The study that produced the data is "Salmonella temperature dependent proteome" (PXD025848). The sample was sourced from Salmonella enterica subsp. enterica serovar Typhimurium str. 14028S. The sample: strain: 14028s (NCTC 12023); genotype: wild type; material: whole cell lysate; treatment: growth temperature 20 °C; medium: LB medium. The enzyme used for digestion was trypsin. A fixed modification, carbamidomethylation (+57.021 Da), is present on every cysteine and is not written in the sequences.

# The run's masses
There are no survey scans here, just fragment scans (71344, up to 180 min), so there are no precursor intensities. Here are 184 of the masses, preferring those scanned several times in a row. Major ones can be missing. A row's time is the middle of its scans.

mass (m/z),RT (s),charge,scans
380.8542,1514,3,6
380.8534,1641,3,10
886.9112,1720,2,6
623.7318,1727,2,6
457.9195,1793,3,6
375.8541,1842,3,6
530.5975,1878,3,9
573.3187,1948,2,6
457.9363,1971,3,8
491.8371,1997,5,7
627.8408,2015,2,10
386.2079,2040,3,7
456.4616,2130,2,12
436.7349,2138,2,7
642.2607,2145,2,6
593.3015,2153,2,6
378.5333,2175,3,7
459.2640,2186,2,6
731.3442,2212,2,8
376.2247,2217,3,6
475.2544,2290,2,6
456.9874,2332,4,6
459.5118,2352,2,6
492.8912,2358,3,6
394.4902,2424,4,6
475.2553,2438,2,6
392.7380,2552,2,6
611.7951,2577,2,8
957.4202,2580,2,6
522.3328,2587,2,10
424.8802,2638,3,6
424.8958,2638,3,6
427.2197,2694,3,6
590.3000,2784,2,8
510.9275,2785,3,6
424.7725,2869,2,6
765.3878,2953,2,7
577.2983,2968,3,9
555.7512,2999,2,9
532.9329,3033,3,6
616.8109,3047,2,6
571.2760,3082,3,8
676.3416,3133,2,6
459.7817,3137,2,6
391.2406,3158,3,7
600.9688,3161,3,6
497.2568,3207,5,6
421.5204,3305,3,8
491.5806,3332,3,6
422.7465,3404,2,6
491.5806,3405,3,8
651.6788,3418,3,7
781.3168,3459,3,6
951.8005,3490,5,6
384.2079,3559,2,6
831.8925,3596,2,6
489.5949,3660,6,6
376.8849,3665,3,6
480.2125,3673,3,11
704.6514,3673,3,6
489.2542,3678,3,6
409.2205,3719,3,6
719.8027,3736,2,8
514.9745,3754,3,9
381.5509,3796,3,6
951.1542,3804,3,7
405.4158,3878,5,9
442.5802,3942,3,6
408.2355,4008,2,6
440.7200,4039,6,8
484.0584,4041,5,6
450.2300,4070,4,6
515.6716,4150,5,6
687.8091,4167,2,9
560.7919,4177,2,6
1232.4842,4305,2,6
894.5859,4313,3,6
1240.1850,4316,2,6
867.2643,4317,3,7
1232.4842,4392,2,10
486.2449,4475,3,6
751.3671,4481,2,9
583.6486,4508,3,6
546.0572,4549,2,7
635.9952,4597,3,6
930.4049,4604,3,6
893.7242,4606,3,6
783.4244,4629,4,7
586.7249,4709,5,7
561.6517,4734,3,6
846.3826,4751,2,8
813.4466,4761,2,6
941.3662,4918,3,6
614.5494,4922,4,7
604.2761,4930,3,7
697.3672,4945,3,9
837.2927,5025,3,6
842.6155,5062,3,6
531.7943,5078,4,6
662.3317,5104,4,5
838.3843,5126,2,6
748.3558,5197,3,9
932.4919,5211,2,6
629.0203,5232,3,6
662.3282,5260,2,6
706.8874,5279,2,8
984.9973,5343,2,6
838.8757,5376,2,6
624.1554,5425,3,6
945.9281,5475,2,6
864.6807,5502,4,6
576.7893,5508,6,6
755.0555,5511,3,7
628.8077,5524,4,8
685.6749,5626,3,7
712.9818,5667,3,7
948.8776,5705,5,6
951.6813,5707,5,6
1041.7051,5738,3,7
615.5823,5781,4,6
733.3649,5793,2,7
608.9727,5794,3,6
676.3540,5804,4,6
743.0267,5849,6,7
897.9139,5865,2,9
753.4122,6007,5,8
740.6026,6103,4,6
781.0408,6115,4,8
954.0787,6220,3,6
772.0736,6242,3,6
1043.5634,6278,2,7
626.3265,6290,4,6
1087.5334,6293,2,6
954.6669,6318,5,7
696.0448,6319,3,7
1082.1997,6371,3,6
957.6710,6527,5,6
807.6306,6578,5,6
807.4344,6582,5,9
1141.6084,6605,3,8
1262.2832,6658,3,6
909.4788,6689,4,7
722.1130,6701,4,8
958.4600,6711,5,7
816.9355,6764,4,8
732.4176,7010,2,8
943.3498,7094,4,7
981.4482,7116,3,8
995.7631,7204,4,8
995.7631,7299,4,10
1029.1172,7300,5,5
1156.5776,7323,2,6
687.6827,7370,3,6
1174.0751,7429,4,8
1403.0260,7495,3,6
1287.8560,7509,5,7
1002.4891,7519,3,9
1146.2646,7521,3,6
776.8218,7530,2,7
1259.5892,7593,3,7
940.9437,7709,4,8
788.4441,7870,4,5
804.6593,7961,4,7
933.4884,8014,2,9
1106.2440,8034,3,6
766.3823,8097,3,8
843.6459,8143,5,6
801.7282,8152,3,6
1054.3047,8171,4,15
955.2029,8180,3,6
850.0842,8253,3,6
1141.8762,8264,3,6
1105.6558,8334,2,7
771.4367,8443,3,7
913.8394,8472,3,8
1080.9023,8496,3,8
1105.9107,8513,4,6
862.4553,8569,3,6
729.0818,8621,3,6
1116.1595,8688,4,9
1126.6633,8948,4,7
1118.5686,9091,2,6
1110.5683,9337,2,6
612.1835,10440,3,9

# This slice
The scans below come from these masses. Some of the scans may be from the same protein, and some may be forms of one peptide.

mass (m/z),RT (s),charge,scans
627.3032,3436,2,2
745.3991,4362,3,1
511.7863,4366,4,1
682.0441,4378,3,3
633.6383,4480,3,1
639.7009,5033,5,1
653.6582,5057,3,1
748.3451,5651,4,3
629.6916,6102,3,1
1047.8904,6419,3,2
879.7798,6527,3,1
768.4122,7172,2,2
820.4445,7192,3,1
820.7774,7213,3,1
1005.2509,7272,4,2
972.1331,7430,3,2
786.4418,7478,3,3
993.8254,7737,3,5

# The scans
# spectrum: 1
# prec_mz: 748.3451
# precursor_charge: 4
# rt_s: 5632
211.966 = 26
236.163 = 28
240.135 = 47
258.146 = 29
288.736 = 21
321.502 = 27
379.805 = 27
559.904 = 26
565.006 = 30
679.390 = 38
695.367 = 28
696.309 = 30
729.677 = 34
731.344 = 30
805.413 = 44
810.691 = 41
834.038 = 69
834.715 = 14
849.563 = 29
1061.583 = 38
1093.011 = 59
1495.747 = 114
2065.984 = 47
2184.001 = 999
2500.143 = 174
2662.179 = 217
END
Match: GSLAYAEDPCGAEQGFSGREVMAEFRR (tentative)
Source protein: Glucarate dehydratase (gudD, A0A0F6B634), if the peptide is right
Fragment ions:
mz,ion
2184.001,y19
2662.179,y23
258.146,b3
240.135,b3-H2O

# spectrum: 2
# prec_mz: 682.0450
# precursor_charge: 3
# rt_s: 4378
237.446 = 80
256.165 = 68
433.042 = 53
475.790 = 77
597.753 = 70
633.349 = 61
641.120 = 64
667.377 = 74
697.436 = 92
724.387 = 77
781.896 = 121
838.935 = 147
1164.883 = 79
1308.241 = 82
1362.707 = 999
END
Match: AAIILDDKAPASTPSVYRR (tentative)
Source protein: Thymidine phosphorylase (deoA, Q7CP66), if the peptide is right
Fragment ions:
mz,ion
724.387,y13 2+
781.896,y14 2+
256.165,b3

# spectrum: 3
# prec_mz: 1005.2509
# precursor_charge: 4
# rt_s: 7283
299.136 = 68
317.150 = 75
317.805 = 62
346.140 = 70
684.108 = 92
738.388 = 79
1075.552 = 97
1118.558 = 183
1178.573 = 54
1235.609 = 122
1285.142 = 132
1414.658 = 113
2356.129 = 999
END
Match: STQFTTPVVTEMQVIPVAGHDSMLMNLSGAHAPFFTR (tentative)
Source protein: Glucarate dehydratase (gudD, A0A0F6B634), if the peptide is right
Fragment ions:
mz,ion
738.388,y6
2356.129,y22
1178.573,y22 2+
317.150,b3
299.136,b3-H2O

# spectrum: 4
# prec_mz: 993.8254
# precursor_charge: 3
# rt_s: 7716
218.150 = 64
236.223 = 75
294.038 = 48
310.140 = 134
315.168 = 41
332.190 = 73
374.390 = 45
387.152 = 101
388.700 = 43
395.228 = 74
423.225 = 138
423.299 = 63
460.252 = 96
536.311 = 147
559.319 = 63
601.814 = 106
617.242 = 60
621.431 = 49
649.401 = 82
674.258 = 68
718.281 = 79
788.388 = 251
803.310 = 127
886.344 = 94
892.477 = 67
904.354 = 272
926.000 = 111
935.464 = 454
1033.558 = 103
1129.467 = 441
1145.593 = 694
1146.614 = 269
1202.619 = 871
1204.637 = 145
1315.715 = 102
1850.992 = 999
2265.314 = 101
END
Match: unidentified

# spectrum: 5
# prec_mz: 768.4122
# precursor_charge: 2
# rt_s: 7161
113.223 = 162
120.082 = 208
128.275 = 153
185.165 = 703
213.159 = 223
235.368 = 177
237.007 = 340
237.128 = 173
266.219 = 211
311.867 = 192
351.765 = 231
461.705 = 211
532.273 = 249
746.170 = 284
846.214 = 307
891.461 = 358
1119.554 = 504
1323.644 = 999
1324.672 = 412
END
Match: IVGFDIDLATALCK (fairly confident)
Source protein: Arginine transport system component (artJ, A0A0F6AZ60)
Fragment ions:
mz,ion
891.461,y8
1119.554,y10
1323.644,y12
213.159,b2
532.273,b5
185.165,a2
120.082,immonium F

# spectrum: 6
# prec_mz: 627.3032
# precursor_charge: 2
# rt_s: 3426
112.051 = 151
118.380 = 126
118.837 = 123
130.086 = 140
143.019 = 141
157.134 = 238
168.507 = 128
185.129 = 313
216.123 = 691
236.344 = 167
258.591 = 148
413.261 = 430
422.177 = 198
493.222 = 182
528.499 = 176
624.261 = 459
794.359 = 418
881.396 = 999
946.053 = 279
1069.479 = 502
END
Match: IASTSGLMASCR (confident)
Source protein: Transcriptional regulator (STM14_4439, A0A0F6B8H5)
Fragment ions:
mz,ion
422.177,y3
493.222,y4
624.261,y5
794.359,y7
881.396,y8
1069.479,y10
185.129,b2
157.134,a2

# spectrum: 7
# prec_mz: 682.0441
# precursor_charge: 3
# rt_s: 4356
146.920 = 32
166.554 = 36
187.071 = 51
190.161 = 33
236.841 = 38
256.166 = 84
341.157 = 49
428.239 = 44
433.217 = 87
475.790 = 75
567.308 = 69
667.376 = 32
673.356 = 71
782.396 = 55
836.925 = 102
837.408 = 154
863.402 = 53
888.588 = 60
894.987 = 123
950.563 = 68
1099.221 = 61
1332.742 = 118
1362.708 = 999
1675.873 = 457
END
Match: AAIILDDKAPASTPSVYRR (tentative)
Source protein: Thymidine phosphorylase (deoA, Q7CP66), if the peptide is right
Fragment ions:
mz,ion
567.308,y10 2+
1332.742,y12
1675.873,y15
894.987,y16 2+
256.166,b3

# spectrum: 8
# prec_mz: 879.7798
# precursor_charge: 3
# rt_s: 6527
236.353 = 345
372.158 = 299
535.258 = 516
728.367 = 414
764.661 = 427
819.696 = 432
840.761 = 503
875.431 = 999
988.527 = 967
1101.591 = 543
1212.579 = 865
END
Match: GRTLNDAFIILDESQNTTIEQMK (fairly confident)
Source protein: PhoH-like protein (A5895_16235, A0A345JI81)
Fragment ions:
mz,ion
535.258,y4
1212.579,y21 2+
728.367,b7
875.431,b8
988.527,b9
1101.591,b10

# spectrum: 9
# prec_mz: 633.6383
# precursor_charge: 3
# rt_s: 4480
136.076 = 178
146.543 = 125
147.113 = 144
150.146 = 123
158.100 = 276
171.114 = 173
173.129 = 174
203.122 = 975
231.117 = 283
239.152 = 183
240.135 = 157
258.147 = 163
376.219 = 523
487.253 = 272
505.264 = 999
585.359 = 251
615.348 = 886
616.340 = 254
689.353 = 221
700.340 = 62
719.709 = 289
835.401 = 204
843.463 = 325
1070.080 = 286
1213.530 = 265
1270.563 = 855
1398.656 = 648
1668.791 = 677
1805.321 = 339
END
Match: MVAAQKGPSDFVENYDK (leaning)
Source protein: Thymidine phosphorylase (deoA, Q7CP66), if the peptide is right
Fragment ions:
mz,ion
147.113,y1
1213.530,y10
1270.563,y11
1398.656,y12
1668.791,y15
231.117,b2
203.122,a2
136.076,immonium Y

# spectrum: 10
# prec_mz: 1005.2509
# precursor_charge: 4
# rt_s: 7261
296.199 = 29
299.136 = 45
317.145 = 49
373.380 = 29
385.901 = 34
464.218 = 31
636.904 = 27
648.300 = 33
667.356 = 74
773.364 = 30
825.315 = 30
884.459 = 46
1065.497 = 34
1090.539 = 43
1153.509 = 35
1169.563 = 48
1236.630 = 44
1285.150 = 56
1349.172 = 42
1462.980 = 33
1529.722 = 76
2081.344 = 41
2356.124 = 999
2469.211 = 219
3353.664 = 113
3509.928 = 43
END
Match: STQFTTPVVTEMQVIPVAGHDSMLMNLSGAHAPFFTR (tentative)
Source protein: Glucarate dehydratase (gudD, A0A0F6B634), if the peptide is right
Fragment ions:
mz,ion
667.356,y5
1090.539,y10
2356.124,y22
2469.211,y23
317.145,b3
464.218,b4
1169.563,y22-H2O 2+
299.136,b3-H2O
648.300,b6-H2O
296.199,int PVV

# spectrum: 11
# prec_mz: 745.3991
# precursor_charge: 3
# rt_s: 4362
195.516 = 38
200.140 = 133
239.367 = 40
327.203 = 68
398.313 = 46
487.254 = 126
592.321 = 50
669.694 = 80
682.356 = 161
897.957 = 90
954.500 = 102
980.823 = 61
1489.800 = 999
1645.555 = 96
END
Match: NIVIIKDNSGHTGVGEIPGGEK (tentative)
Source protein: Glucarate dehydratase (gudD, A0A0F6B634), if the peptide is right
Fragment ions:
mz,ion
487.254,y5
897.957,y18 2+
954.500,y19 2+
327.203,b3
200.140,a2

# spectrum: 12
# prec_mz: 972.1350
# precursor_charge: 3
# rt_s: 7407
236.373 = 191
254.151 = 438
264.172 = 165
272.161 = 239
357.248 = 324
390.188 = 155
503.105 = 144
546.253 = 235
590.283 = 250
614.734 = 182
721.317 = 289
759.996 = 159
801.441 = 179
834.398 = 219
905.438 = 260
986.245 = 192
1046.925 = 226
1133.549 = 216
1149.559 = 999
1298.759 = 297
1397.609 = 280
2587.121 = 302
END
Match: VTAIPSDFVTVASTESCPFAIMANEEK (tentative)
Source protein: GMP synthase [glutamine-hydrolyzing] (guaA, Q8ZN60), if the peptide is right
Fragment ions:
mz,ion
590.283,y5
721.317,y6
834.398,y7
905.438,y8
1149.559,y10
272.161,b3
254.151,b3-H2O
546.253,int PSDFV

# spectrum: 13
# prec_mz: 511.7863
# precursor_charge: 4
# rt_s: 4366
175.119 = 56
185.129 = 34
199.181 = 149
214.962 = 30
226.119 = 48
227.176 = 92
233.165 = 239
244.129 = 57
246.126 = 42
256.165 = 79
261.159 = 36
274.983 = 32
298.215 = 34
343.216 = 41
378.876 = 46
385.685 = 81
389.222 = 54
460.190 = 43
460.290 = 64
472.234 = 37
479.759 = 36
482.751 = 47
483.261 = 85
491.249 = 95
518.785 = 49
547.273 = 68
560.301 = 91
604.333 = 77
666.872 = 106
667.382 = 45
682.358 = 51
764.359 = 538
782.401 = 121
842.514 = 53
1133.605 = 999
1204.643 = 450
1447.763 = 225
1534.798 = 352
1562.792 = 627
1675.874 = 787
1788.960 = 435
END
Match: AAIILDDKAPASTPSVYRR (confident)
Source protein: Thymidine phosphorylase (deoA, Q7CP66)
Fragment ions:
mz,ion
175.119,y1
389.222,y6 2+
483.261,y8 2+
518.785,y9 2+
1133.605,y10
1204.643,y11
666.872,y12 2+
1447.763,y13
1562.792,y14
1675.874,y15
1788.960,y16
256.165,b3
185.129,int AI
199.181,int II-CO
227.176,int II
244.129,int DK
298.215,int AII

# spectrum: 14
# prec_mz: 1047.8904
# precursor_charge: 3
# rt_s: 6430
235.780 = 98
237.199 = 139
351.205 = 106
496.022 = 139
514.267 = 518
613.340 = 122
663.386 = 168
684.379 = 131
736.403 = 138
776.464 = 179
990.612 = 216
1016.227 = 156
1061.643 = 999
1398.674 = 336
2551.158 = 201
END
Match: ILVEHALTLAPGLTTNVNEQNTQAVGFYK (fairly confident)
Source protein: N-acetyltransferase domain-containing protein (yjaB, A0A0F6BA16)
Fragment ions:
mz,ion
514.267,y4
613.340,y5
684.379,y6
1398.674,y12
663.386,b6
776.464,b7
990.612,b9
1061.643,b10

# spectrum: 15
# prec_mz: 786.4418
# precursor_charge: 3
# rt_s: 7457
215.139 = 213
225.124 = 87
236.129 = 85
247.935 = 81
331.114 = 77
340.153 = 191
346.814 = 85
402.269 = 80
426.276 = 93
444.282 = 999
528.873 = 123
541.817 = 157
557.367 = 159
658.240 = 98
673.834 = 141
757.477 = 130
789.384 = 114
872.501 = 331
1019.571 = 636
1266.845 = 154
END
Match: TIAYIALGSNLASPLEQVNAALK (tentative)
Source protein: 2-amino-4-hydroxy-6-hydroxymethyldihydropteridine pyrophosphokinase (folK, A0A0F6AWY1), if the peptide is right
Fragment ions:
mz,ion
402.269,y4
872.501,y8
541.817,y10 2+
215.139,b2
Probably mixed in: EIDASCTFTNQAFDSLIPSLK, 3+, precursor 786.38. Ions: y4 444.282, y5 557.367, y7 757.477, y9 1019.571

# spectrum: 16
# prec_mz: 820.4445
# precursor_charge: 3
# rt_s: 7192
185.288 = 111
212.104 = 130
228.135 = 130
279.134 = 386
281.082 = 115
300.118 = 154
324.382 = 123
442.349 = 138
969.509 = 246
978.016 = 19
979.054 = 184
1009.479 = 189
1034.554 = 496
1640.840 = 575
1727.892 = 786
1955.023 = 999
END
Match: VTGRSEVDDLGKPYPLLNLIYP (tentative)
Source protein: N-acetyltransferase domain-containing protein (yjaB, A0A0F6BA16), if the peptide is right
Fragment ions:
mz,ion
279.134,y2
1727.892,b16
1955.023,b18
978.016,b18 2+
1034.554,b19 2+
969.509,b18-NH3 2+
228.135,int LN

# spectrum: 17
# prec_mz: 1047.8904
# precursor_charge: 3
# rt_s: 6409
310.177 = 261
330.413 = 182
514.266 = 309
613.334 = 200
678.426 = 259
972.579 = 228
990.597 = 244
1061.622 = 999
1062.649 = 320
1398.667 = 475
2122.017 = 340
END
Same precursor as scan 14 and at about the same time. Recurring here: that scan's b9, y4, y5 and y12.
Match: ILVEHALTLAPGLTTNVNEQNTQAVGFYK (tentative)
Source protein: N-acetyltransferase domain-containing protein (yjaB, A0A0F6BA16), if the peptide is right
Fragment ions:
mz,ion
310.177,y2
514.266,y4
613.334,y5
1398.667,y12
990.597,b9
972.579,b9-H2O

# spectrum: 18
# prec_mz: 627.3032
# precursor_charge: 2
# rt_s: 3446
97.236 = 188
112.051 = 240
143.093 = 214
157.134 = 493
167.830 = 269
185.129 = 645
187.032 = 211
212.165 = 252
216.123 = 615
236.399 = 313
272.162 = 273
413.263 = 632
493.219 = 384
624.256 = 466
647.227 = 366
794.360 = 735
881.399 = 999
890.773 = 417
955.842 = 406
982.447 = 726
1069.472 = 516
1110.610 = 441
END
The same precursor as scan 6 and at about the same time. The peaks in common include scan 6's b2, y4, y5, y7, y8 and y10.
Match: IASTSGLMASCR (confident)
Source protein: Transcriptional regulator (STM14_4439, A0A0F6B8H5)
Fragment ions:
mz,ion
493.219,y4
624.256,y5
794.360,y7
881.399,y8
982.447,y9
1069.472,y10
185.129,b2
272.162,b3
157.134,a2

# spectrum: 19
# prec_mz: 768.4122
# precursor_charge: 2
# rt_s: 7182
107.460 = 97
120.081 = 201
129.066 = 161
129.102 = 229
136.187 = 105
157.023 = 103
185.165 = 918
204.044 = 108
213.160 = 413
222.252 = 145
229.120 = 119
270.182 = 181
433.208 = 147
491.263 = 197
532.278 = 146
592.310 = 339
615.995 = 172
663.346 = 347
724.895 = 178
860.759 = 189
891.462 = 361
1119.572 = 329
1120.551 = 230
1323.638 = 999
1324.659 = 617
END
Same precursor as scan 5 and at about the same time. Shared peaks include scan 5's b2, b5, y8, y10 and y12.
Match: IVGFDIDLATALCK (confident)
Source protein: Arginine transport system component (artJ, A0A0F6AZ60)
Fragment ions:
mz,ion
491.263,y4
592.310,y5
663.346,y6
891.462,y8
1119.572,y10
1323.638,y12
213.160,b2
270.182,b3
532.278,b5
129.102,y1-H2O
185.165,a2
229.120,int DI
433.208,int GFDI
120.081,immonium F

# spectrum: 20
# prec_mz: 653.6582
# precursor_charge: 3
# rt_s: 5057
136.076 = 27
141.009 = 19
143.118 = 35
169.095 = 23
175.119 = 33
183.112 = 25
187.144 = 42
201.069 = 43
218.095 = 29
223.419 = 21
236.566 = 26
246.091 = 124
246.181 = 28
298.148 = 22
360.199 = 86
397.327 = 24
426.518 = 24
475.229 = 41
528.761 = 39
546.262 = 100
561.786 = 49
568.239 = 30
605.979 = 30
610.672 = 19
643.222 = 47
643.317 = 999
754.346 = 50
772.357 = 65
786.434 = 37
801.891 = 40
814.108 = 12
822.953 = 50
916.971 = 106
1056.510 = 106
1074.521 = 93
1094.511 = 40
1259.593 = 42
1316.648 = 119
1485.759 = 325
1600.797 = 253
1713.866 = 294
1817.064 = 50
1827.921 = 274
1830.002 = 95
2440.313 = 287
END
Match: MNIDTREITLEPADNAR (confident)
Source protein: PhoH-like protein (A5895_16235, A0A345JI81)
Fragment ions:
mz,ion
175.119,y1
360.199,y3
475.229,y4
546.262,y5
643.317,y6
772.357,y7
1485.759,y13
1600.797,y14
1713.866,y15
1827.921,y16
246.091,b2
1074.521,b9
1316.648,b11
754.346,y7-H2O
1056.510,b9-H2O
528.761,b9-H2O 2+
218.095,a2

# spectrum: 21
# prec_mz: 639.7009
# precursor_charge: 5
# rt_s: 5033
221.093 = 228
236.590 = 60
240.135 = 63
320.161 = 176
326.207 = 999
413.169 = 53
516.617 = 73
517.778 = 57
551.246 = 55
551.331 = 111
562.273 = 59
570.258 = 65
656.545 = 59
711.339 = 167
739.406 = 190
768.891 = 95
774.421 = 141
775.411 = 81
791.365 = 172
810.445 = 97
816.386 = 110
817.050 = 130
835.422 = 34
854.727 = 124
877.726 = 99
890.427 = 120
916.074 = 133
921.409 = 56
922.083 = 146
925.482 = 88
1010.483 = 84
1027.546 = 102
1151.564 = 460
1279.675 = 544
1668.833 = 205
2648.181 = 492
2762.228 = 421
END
Match: YGVINSDGEELTHHQFDTPEDASTFTRK (fairly confident)
Source protein: Transcriptional regulator (STM14_4439, A0A0F6B8H5)
Fragment ions:
mz,ion
551.331,y4
739.406,y6
810.445,y7
925.482,y8
1151.564,y10
890.427,y15 2+
2648.181,y23
2762.228,y24
921.409,y24 3+
221.093,b2
320.161,b3
413.169,int PEDA

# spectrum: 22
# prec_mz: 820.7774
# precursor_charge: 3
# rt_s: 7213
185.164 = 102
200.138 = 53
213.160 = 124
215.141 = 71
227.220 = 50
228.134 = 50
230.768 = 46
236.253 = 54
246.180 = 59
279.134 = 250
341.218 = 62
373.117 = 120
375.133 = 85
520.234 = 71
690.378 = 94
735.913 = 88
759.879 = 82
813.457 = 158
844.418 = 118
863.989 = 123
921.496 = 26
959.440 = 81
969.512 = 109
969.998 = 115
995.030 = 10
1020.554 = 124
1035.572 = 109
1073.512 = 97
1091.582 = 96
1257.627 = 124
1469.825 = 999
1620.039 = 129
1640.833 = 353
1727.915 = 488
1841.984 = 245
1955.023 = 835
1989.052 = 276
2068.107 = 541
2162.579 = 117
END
Match: VLMQDFTGVPAVVDLAAMREAVK (fairly confident)
Fragment ions:
mz,ion
246.180,y2
1469.825,y14
813.457,y16 2+
863.989,y17 2+
1989.052,y19
995.030,y19 2+
213.160,b2
1727.915,b17
185.164,a2
375.133,int MQD

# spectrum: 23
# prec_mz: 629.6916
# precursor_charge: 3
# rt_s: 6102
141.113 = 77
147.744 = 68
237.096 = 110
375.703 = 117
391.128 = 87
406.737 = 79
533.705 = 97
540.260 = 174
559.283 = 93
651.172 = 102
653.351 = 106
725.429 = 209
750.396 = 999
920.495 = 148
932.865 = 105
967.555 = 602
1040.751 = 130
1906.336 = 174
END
Match: LIERNVIEVAPLAYMR (fairly confident)
Source protein: PhoH-like protein (A5895_16235, A0A345JI81)
Fragment ions:
mz,ion
540.260,y4
653.351,y5
750.396,y6
375.703,y6 2+
920.495,y8
725.429,b6
967.555,b8

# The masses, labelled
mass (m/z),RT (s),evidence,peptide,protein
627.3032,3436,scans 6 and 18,IASTSGLMASCR,Transcriptional regulator (A0A0F6B8H5)
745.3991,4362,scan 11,NIVIIKDNSGHTGVGEIPGGEK (uncertain),"gudD, if the peptide is right"
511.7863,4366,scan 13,AAIILDDKAPASTPSVYRR,deoA
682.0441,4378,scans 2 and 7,AAIILDDKAPASTPSVYRR (uncertain),"deoA, if the peptide is right"
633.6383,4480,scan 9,MVAAQKGPSDFVENYDK (uncertain),"deoA, if the peptide is right"
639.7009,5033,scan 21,YGVINSDGEELTHHQFDTPEDASTFTRK,Transcriptional regulator (A0A0F6B8H5)
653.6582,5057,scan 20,MNIDTREITLEPADNAR,PhoH-like protein (A0A345JI81)
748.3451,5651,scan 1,GSLAYAEDPCGAEQGFSGREVMAEFRR (uncertain),"gudD, if the peptide is right"
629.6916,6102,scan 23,LIERNVIEVAPLAYMR,PhoH-like protein (A0A345JI81)
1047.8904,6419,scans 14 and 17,ILVEHALTLAPGLTTNVNEQNTQAVGFYK,yjaB
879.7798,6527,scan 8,GRTLNDAFIILDESQNTTIEQMK,PhoH-like protein (A0A345JI81)
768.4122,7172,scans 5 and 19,IVGFDIDLATALCK,artJ
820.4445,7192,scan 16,VTGRSEVDDLGKPYPLLNLIYP (uncertain),"yjaB, if the peptide is right"
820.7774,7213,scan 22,VLMQDFTGVPAVVDLAAMREAVK,-
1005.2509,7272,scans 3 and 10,STQFTTPVVTEMQVIPVAGHDSMLMNLSGAHAPFFTR (uncertain),"gudD, if the peptide is right"
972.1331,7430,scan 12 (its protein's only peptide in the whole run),VTAIPSDFVTVASTESCPFAIMANEEK (uncertain),"guaA, if the peptide is right (rests on one peptide)"
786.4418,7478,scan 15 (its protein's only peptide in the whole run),TIAYIALGSNLASPLEQVNAALK (uncertain),"folK, if the peptide is right (rests on one peptide)"
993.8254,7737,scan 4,unassigned,-

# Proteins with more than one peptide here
- Scans 6, 18 and 21: 2 peptides of Transcriptional regulator (STM14_4439, A0A0F6B8H5). These scans cover residues 16-43 and 171-182 of its 293 residues.
- Scans 8, 20 and 23: 3 peptides of PhoH-like protein (A5895_16235, A0A345JI81). These scans cover residues 1-17 and 215-253 of its 348 residues.